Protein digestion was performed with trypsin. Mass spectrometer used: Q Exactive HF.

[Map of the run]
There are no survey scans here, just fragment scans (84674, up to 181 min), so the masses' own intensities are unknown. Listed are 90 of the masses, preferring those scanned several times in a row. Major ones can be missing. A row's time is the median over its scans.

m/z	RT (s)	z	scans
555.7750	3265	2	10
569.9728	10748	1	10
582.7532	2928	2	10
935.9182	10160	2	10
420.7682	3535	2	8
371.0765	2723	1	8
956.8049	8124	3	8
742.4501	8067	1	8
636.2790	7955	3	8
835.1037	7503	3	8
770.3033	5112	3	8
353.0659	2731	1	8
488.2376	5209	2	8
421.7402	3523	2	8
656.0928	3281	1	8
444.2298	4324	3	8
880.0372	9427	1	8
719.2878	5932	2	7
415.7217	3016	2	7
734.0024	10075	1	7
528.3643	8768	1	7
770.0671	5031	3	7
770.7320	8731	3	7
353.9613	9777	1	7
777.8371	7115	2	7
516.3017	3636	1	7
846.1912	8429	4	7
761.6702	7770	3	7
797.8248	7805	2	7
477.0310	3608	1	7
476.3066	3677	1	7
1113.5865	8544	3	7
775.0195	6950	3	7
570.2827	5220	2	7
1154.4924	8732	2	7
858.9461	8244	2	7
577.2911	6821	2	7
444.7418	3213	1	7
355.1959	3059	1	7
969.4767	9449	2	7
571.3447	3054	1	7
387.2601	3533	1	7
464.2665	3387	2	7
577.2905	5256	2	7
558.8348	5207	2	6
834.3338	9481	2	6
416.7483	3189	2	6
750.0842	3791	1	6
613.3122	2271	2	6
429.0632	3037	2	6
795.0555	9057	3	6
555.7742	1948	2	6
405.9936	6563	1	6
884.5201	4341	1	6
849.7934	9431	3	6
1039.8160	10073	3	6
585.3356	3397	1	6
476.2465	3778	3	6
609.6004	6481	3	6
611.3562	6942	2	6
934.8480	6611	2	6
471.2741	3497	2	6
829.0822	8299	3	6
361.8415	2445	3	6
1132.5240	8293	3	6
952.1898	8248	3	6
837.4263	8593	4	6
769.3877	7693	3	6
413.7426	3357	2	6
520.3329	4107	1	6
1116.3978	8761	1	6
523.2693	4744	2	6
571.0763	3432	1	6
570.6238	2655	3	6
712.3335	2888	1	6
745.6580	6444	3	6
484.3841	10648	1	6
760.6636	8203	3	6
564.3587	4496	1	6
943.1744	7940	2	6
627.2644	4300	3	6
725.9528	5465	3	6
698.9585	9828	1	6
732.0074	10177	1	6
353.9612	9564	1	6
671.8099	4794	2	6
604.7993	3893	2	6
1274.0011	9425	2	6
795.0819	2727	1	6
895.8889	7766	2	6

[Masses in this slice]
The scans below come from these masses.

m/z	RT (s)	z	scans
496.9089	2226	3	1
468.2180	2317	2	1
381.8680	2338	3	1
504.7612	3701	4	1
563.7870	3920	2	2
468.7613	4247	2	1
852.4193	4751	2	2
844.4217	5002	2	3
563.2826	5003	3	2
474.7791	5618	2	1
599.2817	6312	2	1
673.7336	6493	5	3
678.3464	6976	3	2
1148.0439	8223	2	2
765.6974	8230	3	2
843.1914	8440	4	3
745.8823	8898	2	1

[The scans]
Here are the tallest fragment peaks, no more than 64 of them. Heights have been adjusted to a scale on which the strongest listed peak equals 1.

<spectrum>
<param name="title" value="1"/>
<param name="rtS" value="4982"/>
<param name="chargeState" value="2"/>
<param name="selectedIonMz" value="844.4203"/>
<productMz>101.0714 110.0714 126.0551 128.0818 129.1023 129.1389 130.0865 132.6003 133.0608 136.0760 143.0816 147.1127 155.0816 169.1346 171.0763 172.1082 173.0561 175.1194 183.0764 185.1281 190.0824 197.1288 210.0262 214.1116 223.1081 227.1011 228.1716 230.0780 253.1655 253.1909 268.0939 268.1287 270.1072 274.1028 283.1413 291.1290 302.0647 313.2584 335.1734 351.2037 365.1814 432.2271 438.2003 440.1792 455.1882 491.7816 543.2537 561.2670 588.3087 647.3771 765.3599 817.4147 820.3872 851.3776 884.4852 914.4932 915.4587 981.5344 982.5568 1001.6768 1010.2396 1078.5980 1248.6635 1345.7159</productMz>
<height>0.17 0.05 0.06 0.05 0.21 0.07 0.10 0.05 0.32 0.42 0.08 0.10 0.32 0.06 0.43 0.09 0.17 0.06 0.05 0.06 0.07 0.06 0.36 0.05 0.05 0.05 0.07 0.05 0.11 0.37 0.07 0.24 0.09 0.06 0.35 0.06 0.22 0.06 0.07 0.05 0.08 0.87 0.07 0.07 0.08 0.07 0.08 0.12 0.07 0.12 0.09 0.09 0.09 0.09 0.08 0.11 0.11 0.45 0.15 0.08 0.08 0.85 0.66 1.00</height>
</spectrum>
Call: GDP(ox)GPP(ox)GPPPLIEPGMK
Estimated confidence: 70%
Close rivals: anything else (prob. 30%)
Peak annotations:
- 1345.7159: y13
- 432.2271: y4
- 1078.5980: y10
- 1248.6635: y12
- 981.5344: y9
- 171.0763: int. P(ox)G
- 155.0816: int. GP
- 268.1287: int. P(ox)GP
- 129.1023: y1-H2O
- 173.0561: b2
- 561.2670: y5
- 647.3771: int. PPPLIE
- 130.0865: y1-NH3
- 147.1127: y1
- 365.1814: int. PP(ox)GP
- 884.4852: y8
- 143.0816: int. P(ox)G-CO
- 543.2537: y5-H2O
- 438.2003: int. P(ox)GPP(ox)G
- 268.0939: b3-H2O
- 440.1792: b5
- 335.1734: y3
- 227.1011: int. EP

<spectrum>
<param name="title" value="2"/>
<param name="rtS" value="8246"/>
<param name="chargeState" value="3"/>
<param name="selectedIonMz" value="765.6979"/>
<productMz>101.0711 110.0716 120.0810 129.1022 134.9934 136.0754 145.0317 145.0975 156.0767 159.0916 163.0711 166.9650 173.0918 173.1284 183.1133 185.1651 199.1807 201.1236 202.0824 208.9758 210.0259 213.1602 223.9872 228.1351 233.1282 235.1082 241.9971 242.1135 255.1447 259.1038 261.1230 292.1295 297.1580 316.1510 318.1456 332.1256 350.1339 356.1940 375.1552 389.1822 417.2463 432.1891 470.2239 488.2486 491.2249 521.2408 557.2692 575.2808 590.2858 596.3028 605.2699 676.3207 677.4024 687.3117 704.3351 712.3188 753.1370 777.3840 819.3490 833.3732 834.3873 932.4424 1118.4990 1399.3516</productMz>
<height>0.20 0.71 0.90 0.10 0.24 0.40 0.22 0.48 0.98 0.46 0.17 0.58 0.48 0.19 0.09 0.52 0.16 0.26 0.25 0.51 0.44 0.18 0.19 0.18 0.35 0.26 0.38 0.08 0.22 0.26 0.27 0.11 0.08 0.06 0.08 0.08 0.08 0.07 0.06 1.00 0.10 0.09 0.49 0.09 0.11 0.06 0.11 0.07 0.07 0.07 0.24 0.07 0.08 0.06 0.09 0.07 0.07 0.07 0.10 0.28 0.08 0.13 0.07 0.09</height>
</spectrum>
Call: TALDSPSGIDFSDITANSFTVH
Estimated confidence: 90%
Peak annotations:
- 156.0767: y1
- 120.0810: imm. F
- 110.0716: imm. H
- 470.2239: b5-H2O
- 173.0918: b2
- 145.0975: a2
- 255.1447: y2
- 704.3351: y6
- 242.1135: int. PSG
- 332.1256: int. DFS-H2O
- 350.1339: int. DFS
- 356.1940: y3
- 316.1510: int. LDS
- 687.3117: y6-NH3

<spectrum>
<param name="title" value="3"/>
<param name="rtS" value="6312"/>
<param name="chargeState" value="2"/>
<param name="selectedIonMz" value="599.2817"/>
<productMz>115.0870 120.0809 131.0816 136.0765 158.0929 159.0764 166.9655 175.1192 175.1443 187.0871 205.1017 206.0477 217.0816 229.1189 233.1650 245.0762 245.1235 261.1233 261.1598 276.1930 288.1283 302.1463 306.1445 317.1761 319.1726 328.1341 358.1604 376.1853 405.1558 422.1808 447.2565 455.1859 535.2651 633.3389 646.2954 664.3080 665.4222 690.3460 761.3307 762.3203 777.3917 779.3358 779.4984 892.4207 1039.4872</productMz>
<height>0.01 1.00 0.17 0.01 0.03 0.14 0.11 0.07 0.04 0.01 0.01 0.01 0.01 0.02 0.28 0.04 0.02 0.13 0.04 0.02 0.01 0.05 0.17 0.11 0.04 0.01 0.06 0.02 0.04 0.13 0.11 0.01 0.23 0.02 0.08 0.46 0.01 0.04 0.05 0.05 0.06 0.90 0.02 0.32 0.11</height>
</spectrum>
Call: SAFIDELCGSR
Estimated confidence: 90%
Peak annotations:
- 120.0809: imm. F
- 779.3358: y7
- 664.3080: y6
- 892.4207: y8
- 233.1650: int. FI-CO
- 535.2651: y5
- 131.0816: a2
- 306.1445: b3
- 159.0764: b2
- 422.1808: y4
- 1039.4872: y9
- 646.2954: y6-H2O
- 175.1192: y1
- 358.1604: int. IDE
- 761.3307: y7-H2O
- 302.1463: y3-NH3
- 245.0762: int. DE
- 405.1558: y4-NH3
- 319.1726: y3
- 261.1598: int. FI
- 158.0929: y1-NH3
- 245.1235: y2-NH3
- 376.1853: int. FID
- 229.1189: int. ID
- 217.0816: int. DE-CO

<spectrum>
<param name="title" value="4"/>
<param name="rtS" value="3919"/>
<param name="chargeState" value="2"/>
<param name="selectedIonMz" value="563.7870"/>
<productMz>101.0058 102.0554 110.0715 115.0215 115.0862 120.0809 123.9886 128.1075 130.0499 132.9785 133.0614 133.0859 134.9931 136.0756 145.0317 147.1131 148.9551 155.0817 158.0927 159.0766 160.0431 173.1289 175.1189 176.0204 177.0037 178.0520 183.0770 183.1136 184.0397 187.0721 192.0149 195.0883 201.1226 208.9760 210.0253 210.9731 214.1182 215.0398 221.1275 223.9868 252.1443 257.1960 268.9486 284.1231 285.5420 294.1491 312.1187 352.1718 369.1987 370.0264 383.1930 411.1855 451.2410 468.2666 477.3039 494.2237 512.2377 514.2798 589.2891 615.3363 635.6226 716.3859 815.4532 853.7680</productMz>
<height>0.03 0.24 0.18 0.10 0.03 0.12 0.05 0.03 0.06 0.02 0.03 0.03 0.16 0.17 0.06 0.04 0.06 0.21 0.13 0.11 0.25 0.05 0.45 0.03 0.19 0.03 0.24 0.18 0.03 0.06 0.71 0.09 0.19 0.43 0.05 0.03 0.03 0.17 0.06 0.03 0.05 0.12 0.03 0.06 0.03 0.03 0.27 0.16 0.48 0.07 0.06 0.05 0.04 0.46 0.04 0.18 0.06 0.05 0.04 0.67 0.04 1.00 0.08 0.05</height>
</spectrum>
Call: (pyro)-QAEVTFVGHR
Estimated confidence: 99%
Peak annotations:
- 716.3859: y6
- 615.3363: y5
- 369.1987: y3
- 468.2666: y4
- 175.1189: y1
- 312.1187: b3
- 102.0554: imm. E
- 183.0770: b2
- 155.0817: a2
- 201.1226: int. VT
- 183.1136: int. VT-H2O
- 110.0715: imm. H
- 494.2237: b5-H2O
- 352.1718: y3-NH3
- 158.0927: y1-NH3
- 120.0809: imm. F
- 195.0883: int. GH
- 815.4532: y7
- 284.1231: a3
- 383.1930: a4
- 512.2377: b5
- 411.1855: b4
- 173.1289: int. VT-CO
- 451.2410: y4-NH3

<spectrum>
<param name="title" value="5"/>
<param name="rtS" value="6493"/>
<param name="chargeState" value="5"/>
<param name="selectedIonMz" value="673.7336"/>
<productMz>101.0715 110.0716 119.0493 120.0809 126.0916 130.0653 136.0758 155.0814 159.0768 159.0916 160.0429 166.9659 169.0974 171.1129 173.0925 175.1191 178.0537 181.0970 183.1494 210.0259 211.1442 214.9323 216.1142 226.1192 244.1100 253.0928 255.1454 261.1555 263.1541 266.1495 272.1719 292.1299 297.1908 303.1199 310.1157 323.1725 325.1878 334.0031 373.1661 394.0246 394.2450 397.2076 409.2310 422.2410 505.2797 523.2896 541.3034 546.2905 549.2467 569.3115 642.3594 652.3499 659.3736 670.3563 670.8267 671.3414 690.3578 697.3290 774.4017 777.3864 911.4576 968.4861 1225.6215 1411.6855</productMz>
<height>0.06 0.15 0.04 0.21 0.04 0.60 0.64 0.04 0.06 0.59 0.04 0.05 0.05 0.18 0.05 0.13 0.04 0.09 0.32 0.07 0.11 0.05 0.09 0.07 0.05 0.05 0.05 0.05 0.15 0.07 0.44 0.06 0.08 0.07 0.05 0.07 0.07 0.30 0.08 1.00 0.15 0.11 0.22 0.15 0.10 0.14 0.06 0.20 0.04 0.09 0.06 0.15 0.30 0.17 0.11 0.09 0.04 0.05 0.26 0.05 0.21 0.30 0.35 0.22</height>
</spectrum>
Call: none found

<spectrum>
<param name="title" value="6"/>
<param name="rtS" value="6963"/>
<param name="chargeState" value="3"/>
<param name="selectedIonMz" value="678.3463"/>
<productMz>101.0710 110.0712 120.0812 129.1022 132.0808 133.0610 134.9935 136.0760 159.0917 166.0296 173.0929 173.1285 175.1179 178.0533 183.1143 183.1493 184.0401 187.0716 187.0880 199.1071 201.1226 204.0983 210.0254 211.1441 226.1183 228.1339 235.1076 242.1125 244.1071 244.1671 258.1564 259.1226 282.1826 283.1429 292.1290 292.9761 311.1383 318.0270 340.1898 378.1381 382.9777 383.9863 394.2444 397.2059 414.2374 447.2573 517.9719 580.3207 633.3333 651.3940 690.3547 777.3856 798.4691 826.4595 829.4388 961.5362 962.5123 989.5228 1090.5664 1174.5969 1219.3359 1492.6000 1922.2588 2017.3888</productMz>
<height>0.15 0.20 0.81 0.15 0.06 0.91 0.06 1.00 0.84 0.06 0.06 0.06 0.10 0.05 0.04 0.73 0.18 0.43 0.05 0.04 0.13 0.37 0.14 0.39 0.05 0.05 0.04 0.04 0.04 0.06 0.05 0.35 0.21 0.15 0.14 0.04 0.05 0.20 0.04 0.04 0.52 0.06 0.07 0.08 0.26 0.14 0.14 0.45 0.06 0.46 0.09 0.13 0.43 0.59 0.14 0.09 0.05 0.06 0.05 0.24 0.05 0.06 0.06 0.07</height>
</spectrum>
Call: RTPPAGVFYQGWSATPIAN
Estimated confidence: 90%
Peak annotations:
- 136.0760: imm. Y
- 133.0610: y1
- 159.0917: imm. W
- 120.0812: imm. F
- 183.1493: int. PI-CO
- 826.4595: b8
- 580.3207: b6
- 798.4691: a8
- 187.0716: y2-NH3
- 211.1441: int. PI
- 204.0983: y2
- 414.2374: y4
- 1174.5969: b11
- 282.1826: int. PIA
- 283.1429: int. FY-CO
- 101.0710: imm. Q
- 292.1290: int. YQ
- 397.2059: y4-NH3
- 989.5228: b9
- 173.0929: int. AT
- 226.1183: int. PAG
- 258.1564: b2
- 228.1339: int. AGV
- 311.1383: int. FY
- 199.1071: int. TP
- 244.1071: int. GW

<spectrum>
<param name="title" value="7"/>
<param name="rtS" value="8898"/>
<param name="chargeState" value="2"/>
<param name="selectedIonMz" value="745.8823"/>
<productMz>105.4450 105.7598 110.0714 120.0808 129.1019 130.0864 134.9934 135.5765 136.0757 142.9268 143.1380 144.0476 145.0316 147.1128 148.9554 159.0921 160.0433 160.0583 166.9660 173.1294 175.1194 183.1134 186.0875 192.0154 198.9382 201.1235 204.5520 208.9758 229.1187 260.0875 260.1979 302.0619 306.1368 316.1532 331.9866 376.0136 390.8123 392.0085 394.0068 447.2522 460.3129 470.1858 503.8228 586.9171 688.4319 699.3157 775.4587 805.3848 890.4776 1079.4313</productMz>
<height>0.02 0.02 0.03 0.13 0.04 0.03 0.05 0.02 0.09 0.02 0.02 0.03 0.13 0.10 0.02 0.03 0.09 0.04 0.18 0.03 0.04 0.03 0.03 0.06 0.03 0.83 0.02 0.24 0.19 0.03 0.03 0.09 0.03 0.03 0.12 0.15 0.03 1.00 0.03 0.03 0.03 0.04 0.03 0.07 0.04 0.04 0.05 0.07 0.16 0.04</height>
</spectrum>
Call: DLGDSLDSVESLLK
Estimated confidence: 99%
Peak annotations:
- 201.1235: a2
- 229.1187: b2
- 890.4776: y8
- 147.1128: y1
- 775.4587: y7
- 129.1019: y1-H2O
- 688.4319: y6
- 470.1858: b5-H2O
- 460.3129: y4
- 316.1532: int. DSL
- 260.1979: y2
- 260.0875: int. GDS
- 130.0864: y1-NH3

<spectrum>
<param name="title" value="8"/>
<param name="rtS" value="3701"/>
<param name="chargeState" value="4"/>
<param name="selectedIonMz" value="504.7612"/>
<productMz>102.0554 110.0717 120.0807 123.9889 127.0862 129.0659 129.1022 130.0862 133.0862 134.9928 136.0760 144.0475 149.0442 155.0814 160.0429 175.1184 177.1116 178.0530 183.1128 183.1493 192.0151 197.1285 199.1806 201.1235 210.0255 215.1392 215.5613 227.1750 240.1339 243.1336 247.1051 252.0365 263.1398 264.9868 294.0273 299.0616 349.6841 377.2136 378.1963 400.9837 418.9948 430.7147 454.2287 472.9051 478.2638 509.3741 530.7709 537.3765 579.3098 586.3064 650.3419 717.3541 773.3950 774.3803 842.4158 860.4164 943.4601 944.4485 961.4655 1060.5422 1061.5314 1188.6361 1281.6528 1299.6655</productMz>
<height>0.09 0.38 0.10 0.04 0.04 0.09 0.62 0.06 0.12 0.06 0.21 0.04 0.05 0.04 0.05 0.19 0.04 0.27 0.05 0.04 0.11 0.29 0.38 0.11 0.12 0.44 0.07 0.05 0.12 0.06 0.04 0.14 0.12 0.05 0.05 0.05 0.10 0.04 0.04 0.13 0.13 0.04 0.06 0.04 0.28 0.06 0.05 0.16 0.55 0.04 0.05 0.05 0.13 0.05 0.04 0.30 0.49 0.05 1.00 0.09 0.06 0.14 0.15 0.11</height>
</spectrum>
Call: ELLIDN(deam)EKVTSGHTTTTR
Estimated confidence: 90%
Peak annotations:
- 961.4655: y9
- 579.3098: y5
- 943.4601: y9-H2O
- 215.1392: a2
- 110.0717: imm. H
- 199.1806: int. LL-CO
- 860.4164: y8
- 478.2638: y4
- 175.1184: y1
- 1188.6361: y11
- 773.3950: y7
- 1299.6655: y12-H2O
- 201.1235: int. VT
- 349.6841: y6-H2O++
- 1060.5422: y10
- 102.0554: a1
- 243.1336: b2
- 774.3803: y14++
- 650.3419: y12-H2O++
- 183.1128: int. VT-H2O
- 530.7709: y10++
- 944.4485: y9-NH3
- 227.1750: int. LL
- 378.1963: y7-H2O++
- 377.2136: y3
- 842.4158: y8-H2O
- 586.3064: y11-NH3++
- 430.7147: y8++

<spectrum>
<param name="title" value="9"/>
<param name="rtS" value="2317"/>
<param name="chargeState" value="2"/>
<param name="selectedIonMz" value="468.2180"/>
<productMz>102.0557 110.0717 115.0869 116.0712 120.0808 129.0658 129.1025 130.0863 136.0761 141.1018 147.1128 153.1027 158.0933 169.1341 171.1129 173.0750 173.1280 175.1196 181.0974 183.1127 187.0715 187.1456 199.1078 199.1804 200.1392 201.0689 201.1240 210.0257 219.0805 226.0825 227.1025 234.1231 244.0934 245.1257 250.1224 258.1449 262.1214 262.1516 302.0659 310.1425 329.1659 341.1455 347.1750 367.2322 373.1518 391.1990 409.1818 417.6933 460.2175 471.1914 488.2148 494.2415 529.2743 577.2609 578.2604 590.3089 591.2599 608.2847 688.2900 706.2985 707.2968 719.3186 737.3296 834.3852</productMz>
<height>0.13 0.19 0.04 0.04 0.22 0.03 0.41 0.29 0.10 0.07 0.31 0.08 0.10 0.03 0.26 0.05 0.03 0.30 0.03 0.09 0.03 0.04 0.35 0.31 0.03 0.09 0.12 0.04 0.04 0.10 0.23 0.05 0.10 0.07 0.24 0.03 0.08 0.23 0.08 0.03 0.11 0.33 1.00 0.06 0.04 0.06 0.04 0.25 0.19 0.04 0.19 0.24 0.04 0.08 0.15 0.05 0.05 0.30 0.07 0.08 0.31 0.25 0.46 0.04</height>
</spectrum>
Call: TPENFPCK
Estimated confidence: 90%
Peak annotations:
- 347.1750: y3
- 737.3296: y6
- 129.1025: y1-H2O
- 199.1078: b2
- 341.1455: int. PEN
- 147.1128: y1
- 608.2847: y5
- 130.0863: y1-NH3
- 171.1129: a2
- 719.3186: y6-H2O
- 417.6933: y7++
- 250.1224: y2
- 494.2415: y4
- 227.1025: int. PE
- 120.0808: imm. F
- 488.2148: int. PENF
- 102.0557: imm. E
- 329.1659: y3-H2O
- 244.0934: int. EN
- 226.0825: int. EN-H2O
- 201.0689: int. PC
- 173.0750: int. PC-CO
- 591.2599: y5-NH3
- 834.3852: y7
- 409.1818: y7-NH3++
- 310.1425: b3-H2O
- 181.0974: b2-H2O

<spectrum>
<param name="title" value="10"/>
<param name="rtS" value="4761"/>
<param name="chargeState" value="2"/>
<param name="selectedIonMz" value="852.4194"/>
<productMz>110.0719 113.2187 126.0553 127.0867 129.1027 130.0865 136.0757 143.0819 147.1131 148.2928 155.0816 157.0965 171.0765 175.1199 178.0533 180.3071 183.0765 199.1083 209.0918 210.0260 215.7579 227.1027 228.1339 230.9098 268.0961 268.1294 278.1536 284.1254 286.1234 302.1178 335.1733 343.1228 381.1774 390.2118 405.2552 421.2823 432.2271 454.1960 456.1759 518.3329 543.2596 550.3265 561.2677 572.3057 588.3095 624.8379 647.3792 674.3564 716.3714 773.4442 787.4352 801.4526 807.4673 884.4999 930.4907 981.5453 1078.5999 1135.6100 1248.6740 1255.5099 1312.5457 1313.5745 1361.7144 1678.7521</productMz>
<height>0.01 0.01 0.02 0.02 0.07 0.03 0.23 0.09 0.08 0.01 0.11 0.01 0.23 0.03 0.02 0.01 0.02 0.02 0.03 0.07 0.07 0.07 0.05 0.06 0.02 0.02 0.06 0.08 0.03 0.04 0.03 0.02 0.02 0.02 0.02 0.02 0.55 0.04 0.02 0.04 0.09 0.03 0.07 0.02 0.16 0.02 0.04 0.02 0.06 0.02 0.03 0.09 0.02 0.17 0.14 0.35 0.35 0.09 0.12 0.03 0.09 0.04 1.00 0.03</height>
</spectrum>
Call: GDP(ox)GP(ox)P(ox)GPPPLIEPGMK
Estimated confidence: 70%
Close rivals: anything else (prob. 30%)
Peak annotations:
- 1361.7144: y13
- 432.2271: y4
- 981.5453: y9
- 1078.5999: y10
- 171.0765: int. P(ox)G
- 884.4999: y8
- 1248.6740: y12
- 155.0816: int. GP
- 1135.6100: y11
- 543.2596: y5-H2O
- 143.0819: int. P(ox)G-CO
- 147.1131: y1
- 284.1254: int. P(ox)GP(ox)
- 129.1027: y1-H2O
- 561.2677: y5
- 227.1027: int. P(ox)P(ox)
- 278.1536: y2
- 518.3329: int. PPPLI
- 454.1960: int. P(ox)GP(ox)P(ox)G
- 647.3792: int. PPPLIE
- 286.1234: int. PGM
- 130.0865: y1-NH3
- 787.4352: y7
- 550.3265: int. PPLIE
- 335.1733: y3
- 674.3564: y6
- 199.1083: int. P(ox)P(ox)-CO
- 343.1228: b4
- 421.2823: int. PPLI
- 127.0867: int. GP-CO
- 456.1759: b5
- 268.1294: int. P(ox)GP
- 268.0961: b3-H2O
- 624.8379: y12++
- 381.1774: int. P(ox)P(ox)GP

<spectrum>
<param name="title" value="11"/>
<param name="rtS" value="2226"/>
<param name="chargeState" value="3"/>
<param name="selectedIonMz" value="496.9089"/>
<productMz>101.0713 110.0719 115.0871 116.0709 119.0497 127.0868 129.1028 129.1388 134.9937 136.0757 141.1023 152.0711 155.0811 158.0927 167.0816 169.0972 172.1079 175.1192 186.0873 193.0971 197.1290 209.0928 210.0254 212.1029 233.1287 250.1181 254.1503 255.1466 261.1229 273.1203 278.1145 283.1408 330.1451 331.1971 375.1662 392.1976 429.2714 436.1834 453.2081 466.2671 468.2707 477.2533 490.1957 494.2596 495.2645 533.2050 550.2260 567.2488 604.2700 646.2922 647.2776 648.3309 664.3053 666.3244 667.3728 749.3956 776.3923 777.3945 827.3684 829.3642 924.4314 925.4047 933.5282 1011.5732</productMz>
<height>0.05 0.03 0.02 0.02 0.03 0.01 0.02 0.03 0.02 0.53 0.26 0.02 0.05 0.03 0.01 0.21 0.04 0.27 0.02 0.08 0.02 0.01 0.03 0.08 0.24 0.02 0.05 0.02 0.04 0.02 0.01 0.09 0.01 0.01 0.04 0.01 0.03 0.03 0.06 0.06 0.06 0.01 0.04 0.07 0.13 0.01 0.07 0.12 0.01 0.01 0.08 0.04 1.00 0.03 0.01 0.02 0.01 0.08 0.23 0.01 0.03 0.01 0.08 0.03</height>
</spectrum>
Call: QQDQFYYLLDR
Estimated confidence: 85%
Close rivals: anything else (prob. 15%)
Peak annotations:
- 136.0757: imm. Y
- 175.1192: y1
- 495.2645: y7++
- 647.2776: b5
- 101.0713: a1
- 158.0927: y1-NH3
- 273.1203: y2-NH3

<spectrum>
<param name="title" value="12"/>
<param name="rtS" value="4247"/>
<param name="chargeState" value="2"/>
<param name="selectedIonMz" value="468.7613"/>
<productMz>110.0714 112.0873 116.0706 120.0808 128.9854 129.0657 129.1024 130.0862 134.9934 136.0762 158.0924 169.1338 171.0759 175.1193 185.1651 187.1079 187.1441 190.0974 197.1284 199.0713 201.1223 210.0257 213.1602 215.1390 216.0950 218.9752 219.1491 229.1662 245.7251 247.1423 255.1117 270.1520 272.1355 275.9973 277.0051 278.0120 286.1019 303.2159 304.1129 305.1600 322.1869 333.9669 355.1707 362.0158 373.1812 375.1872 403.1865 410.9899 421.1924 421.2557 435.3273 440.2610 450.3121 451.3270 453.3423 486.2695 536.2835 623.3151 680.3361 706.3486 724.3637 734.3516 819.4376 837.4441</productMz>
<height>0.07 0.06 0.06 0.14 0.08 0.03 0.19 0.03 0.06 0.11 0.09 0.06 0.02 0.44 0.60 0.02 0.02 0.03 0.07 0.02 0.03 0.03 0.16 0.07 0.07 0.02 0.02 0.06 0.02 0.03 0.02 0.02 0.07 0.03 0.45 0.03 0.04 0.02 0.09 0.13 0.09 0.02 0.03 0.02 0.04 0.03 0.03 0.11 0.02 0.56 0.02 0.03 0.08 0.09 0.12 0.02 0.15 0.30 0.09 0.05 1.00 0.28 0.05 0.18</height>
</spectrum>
Call: VLTSDVFR
Estimated confidence: 99%
Peak annotations:
- 724.3637: y6
- 185.1651: a2
- 421.2557: y3
- 175.1193: y1
- 623.3151: y5
- 837.4441: y7
- 213.1602: b2
- 536.2835: y4
- 120.0808: imm. F
- 305.1600: y2-NH3
- 322.1869: y2
- 158.0924: y1-NH3
- 304.1129: int. TSD
- 197.1284: int. LT-H2O
- 215.1390: int. LT
- 112.0873: imm. R-NH3
- 819.4376: y7-H2O
- 706.3486: y6-H2O
- 286.1019: int. TSD-H2O
- 247.1423: int. VF
- 219.1491: int. VF-CO
- 187.1441: int. LT-CO

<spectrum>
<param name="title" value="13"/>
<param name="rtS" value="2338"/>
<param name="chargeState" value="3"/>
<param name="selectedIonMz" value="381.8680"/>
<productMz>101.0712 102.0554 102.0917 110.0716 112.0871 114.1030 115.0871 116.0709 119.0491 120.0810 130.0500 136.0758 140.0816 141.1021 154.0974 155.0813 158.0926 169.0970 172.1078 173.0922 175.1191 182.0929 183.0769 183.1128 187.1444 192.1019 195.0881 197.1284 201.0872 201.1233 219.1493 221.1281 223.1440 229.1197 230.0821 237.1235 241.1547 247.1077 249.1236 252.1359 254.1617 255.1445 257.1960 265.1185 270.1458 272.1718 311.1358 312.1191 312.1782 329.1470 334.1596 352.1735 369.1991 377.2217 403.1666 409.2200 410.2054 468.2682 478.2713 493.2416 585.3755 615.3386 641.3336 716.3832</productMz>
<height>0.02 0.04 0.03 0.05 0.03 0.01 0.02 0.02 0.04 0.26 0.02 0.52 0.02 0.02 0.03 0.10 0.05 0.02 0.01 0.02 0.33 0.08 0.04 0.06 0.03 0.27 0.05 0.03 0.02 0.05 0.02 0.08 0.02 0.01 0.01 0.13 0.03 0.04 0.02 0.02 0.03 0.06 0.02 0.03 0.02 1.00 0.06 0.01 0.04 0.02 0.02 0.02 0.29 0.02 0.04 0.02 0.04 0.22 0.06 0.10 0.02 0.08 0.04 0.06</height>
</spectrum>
Against scan 4, the neutral mass is about 17.02 Da heavier. Recurring here: that scan's y1, y3, y4, y5 and y6. Moved by the same mass: that scan's b3 to 329.1470.
Call: QAEVTFVGHR
Estimated confidence: 99%
Peak annotations:
- 175.1191: y1
- 369.1991: y3
- 120.0810: imm. F
- 468.2682: y4
- 615.3386: y5
- 182.0929: b2-H2O
- 311.1358: b3-H2O
- 716.3832: y6
- 110.0716: imm. H
- 158.0926: y1-NH3
- 410.2054: b4-H2O
- 312.1782: y2
- 102.0554: imm. E
- 183.0769: b2-NH3
- 112.0871: imm. R-NH3
- 352.1735: y3-NH3
- 101.0712: a1
- 329.1470: b3
- 312.1191: b3-NH3
- 172.1078: a2

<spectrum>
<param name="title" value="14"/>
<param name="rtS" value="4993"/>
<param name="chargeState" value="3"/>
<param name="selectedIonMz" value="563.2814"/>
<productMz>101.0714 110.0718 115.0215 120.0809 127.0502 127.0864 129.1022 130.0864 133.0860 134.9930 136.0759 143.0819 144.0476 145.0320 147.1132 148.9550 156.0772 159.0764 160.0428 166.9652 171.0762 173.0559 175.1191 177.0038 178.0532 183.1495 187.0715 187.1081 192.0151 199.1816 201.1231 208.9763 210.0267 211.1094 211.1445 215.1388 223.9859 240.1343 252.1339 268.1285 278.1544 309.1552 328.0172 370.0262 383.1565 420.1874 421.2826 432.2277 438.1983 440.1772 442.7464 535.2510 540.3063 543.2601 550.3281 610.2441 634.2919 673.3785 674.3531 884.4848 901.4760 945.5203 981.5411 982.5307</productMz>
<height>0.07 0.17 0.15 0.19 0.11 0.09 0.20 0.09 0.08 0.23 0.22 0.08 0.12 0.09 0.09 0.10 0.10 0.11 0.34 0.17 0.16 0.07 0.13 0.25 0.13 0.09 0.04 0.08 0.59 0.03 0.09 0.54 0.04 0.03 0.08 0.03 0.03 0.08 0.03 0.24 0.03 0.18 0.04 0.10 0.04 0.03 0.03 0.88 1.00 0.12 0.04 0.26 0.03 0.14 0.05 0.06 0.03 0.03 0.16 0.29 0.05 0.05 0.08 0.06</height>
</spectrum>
Call: GDP(ox)GPP(ox)GPPPLIEPGMK
Estimated confidence: 65%
Close rivals: anything else (prob. 35%)
Peak annotations:
- 438.1983: int. P(ox)GPP(ox)G
- 432.2277: y4
- 884.4848: y8
- 535.2510: int. P(ox)GPP(ox)GP
- 268.1285: int. P(ox)GP
- 129.1022: y1-H2O
- 674.3531: y6
- 543.2601: y5-H2O
- 440.1772: b5
- 130.0864: y1-NH3
- 147.1132: y1
- 981.5411: y9
- 173.0559: b2
- 610.2441: b7
- 383.1565: int. DP(ox)GP
- 442.7464: y8++
- 421.2826: int. PPLI
- 252.1339: int. GPP
- 278.1544: y2

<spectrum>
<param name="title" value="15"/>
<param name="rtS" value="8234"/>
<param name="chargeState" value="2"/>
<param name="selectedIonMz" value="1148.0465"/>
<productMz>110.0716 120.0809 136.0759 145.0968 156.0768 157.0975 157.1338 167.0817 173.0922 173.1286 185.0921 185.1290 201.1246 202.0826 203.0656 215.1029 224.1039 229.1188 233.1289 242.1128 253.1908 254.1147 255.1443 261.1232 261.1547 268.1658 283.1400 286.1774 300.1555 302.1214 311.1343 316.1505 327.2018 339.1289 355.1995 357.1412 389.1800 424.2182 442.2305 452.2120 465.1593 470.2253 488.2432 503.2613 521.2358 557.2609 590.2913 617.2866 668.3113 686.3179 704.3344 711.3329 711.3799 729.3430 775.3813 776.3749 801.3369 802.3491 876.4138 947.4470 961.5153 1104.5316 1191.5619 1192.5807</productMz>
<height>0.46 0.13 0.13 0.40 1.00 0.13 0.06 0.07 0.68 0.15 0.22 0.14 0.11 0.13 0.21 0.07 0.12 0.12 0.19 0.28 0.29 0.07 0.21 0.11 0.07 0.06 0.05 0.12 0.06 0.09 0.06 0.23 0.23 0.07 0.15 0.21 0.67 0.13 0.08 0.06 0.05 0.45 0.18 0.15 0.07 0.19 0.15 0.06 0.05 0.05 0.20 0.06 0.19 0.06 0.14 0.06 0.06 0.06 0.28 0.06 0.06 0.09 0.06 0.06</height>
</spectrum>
Same neutral mass as scan 2, in a different charge state and at about the same time. The peaks in common include that scan's b2, y1, y2 and y6.
Call: TALDSPSGIDFSDITANSFTVH
Estimated confidence: 99%
Peak annotations:
- 156.0768: y1
- 173.0922: b2
- 110.0716: imm. H
- 470.2253: b5-H2O
- 145.0968: a2
- 876.4138: y8
- 242.1128: int. PSG
- 316.1505: int. LDS
- 185.0921: int. SP
- 255.1443: y2
- 203.0656: int. DS
- 704.3344: y6
- 488.2432: b5
- 590.2913: y5
- 503.2613: y4
- 355.1995: int. PSGI
- 173.1286: int. TV-CO
- 775.3813: y7
- 185.1290: int. AL
- 120.0809: imm. F
- 202.0826: int. NS
- 157.0975: int. SP-CO
- 286.1774: b3
- 229.1188: int. LD
- 224.1039: int. PSG-H2O
- 201.1246: int. TV
- 1104.5316: b11
- 167.0817: int. SP-H2O
- 268.1658: b3-H2O
- 1191.5619: b12
- 157.1338: int. AL-CO
- 300.1555: int. ALD
- 711.3329: b8-H2O
- 729.3430: b8
- 465.1593: int. DFSD
- 686.3179: y6-H2O

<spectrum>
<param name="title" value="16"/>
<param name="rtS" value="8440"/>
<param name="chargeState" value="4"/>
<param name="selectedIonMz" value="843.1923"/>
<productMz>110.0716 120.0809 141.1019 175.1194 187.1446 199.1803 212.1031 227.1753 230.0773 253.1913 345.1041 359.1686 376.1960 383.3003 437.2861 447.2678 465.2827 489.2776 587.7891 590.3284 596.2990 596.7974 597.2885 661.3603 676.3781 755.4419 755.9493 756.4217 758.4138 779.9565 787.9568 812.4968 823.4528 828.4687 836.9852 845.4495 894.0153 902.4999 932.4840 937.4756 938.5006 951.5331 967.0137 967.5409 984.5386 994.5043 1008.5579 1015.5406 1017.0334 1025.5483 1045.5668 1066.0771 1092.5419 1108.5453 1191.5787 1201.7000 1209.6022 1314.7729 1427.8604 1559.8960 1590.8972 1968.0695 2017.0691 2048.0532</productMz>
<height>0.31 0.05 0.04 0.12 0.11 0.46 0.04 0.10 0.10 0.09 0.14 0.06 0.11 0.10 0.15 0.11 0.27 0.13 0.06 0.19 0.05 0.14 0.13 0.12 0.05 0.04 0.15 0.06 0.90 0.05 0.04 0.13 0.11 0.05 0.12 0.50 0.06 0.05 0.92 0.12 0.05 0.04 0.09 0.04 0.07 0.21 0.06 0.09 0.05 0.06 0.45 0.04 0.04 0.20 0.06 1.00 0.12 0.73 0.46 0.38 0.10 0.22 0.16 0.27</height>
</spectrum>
Call: no reliable match

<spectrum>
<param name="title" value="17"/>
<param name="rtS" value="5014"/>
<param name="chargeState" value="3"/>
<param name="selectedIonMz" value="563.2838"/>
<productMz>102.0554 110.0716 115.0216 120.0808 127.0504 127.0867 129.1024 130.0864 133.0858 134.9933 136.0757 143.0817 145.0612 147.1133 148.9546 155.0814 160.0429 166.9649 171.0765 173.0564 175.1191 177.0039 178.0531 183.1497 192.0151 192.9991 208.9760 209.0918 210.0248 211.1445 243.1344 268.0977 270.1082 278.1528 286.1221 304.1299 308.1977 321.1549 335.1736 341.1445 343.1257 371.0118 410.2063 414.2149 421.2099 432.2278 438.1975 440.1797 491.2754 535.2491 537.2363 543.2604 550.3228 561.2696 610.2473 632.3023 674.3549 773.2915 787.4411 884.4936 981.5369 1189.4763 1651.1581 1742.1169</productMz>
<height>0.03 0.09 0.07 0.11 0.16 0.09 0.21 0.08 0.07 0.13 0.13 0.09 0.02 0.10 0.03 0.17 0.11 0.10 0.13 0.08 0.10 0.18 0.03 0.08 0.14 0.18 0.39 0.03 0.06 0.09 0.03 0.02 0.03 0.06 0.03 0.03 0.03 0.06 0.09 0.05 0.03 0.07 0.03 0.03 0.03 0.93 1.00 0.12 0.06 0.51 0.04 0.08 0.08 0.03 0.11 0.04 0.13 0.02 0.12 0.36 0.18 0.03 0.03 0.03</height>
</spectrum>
Call: GDP(ox)GPP(ox)GPPPLIEPGMK
Estimated confidence: 70%
Close rivals: anything else (prob. 30%)
Peak annotations:
- 438.1975: int. P(ox)GPP(ox)G
- 432.2278: y4
- 535.2491: int. P(ox)GPP(ox)GP
- 884.4936: y8
- 129.1024: y1-H2O
- 981.5369: y9
- 674.3549: y6
- 787.4411: y7
- 440.1797: b5
- 610.2473: b7
- 147.1133: y1
- 335.1736: y3
- 543.2604: y5-H2O
- 550.3228: int. PPLIE
- 173.0564: b2
- 130.0864: y1-NH3
- 491.2754: y9++
- 278.1528: y2
- 286.1221: int. PGM
- 561.2696: y5
- 308.1977: int. PPL
- 102.0554: imm. E
- 343.1257: b4
- 414.2149: y4-H2O
- 145.0612: a2
- 268.0977: b3-H2O

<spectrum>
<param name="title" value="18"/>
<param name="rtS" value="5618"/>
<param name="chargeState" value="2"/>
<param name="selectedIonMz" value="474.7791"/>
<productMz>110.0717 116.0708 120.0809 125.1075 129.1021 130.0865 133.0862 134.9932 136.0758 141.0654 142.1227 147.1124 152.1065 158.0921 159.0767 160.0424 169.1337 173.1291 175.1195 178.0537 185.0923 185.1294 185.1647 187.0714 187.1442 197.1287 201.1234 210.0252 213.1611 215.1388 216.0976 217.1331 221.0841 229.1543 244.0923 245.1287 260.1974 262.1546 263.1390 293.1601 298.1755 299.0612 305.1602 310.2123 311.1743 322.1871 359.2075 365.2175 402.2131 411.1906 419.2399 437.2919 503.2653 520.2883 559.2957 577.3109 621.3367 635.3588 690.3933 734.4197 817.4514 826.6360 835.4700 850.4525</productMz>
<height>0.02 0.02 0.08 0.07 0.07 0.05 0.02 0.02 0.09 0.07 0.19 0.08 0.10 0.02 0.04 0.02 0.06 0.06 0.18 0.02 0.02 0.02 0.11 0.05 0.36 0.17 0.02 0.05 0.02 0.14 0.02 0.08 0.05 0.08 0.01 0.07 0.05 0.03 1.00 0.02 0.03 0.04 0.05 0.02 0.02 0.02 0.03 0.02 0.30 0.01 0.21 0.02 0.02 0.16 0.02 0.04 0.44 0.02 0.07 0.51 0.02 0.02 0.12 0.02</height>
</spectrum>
Call: LTLTTPFR
Estimated confidence: 99%
Peak annotations:
- 734.4197: y6
- 621.3367: y5
- 187.1442: a2
- 402.2131: y3-NH3
- 419.2399: y3
- 175.1195: y1
- 197.1287: b2-H2O
- 520.2883: y4
- 215.1388: b2
- 835.4700: y7
- 217.1331: int. PF-CO
- 120.0809: imm. F
- 245.1287: int. PF
- 305.1602: y2-NH3
- 817.4514: y7-H2O
- 503.2653: y4-NH3
- 158.0921: y1-NH3
- 322.1871: y2
- 310.2123: b3-H2O
- 311.1743: y5++

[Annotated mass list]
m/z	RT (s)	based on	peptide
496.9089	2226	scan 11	QQDQFYYLLDR
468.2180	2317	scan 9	TPENFPCK
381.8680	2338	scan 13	QAEVTFVGHR
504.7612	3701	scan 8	ELLIDN(deam)EKVTSGHTTTTR
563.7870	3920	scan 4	(pyro)-QAEVTFVGHR
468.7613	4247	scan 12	VLTSDVFR
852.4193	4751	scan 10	GDP(ox)GP(ox)P(ox)GPPPLIEPGMK (uncertain)
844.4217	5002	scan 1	GDP(ox)GPP(ox)GPPPLIEPGMK (uncertain)
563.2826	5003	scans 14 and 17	GDP(ox)GPP(ox)GPPPLIEPGMK (uncertain)
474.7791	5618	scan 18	LTLTTPFR
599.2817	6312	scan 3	SAFIDELCGSR
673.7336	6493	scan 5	unassigned
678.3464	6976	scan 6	RTPPAGVFYQGWSATPIAN
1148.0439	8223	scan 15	TALDSPSGIDFSDITANSFTVH
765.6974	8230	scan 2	TALDSPSGIDFSDITANSFTVH
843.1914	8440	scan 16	unassigned
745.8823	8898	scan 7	DLGDSLDSVESLLK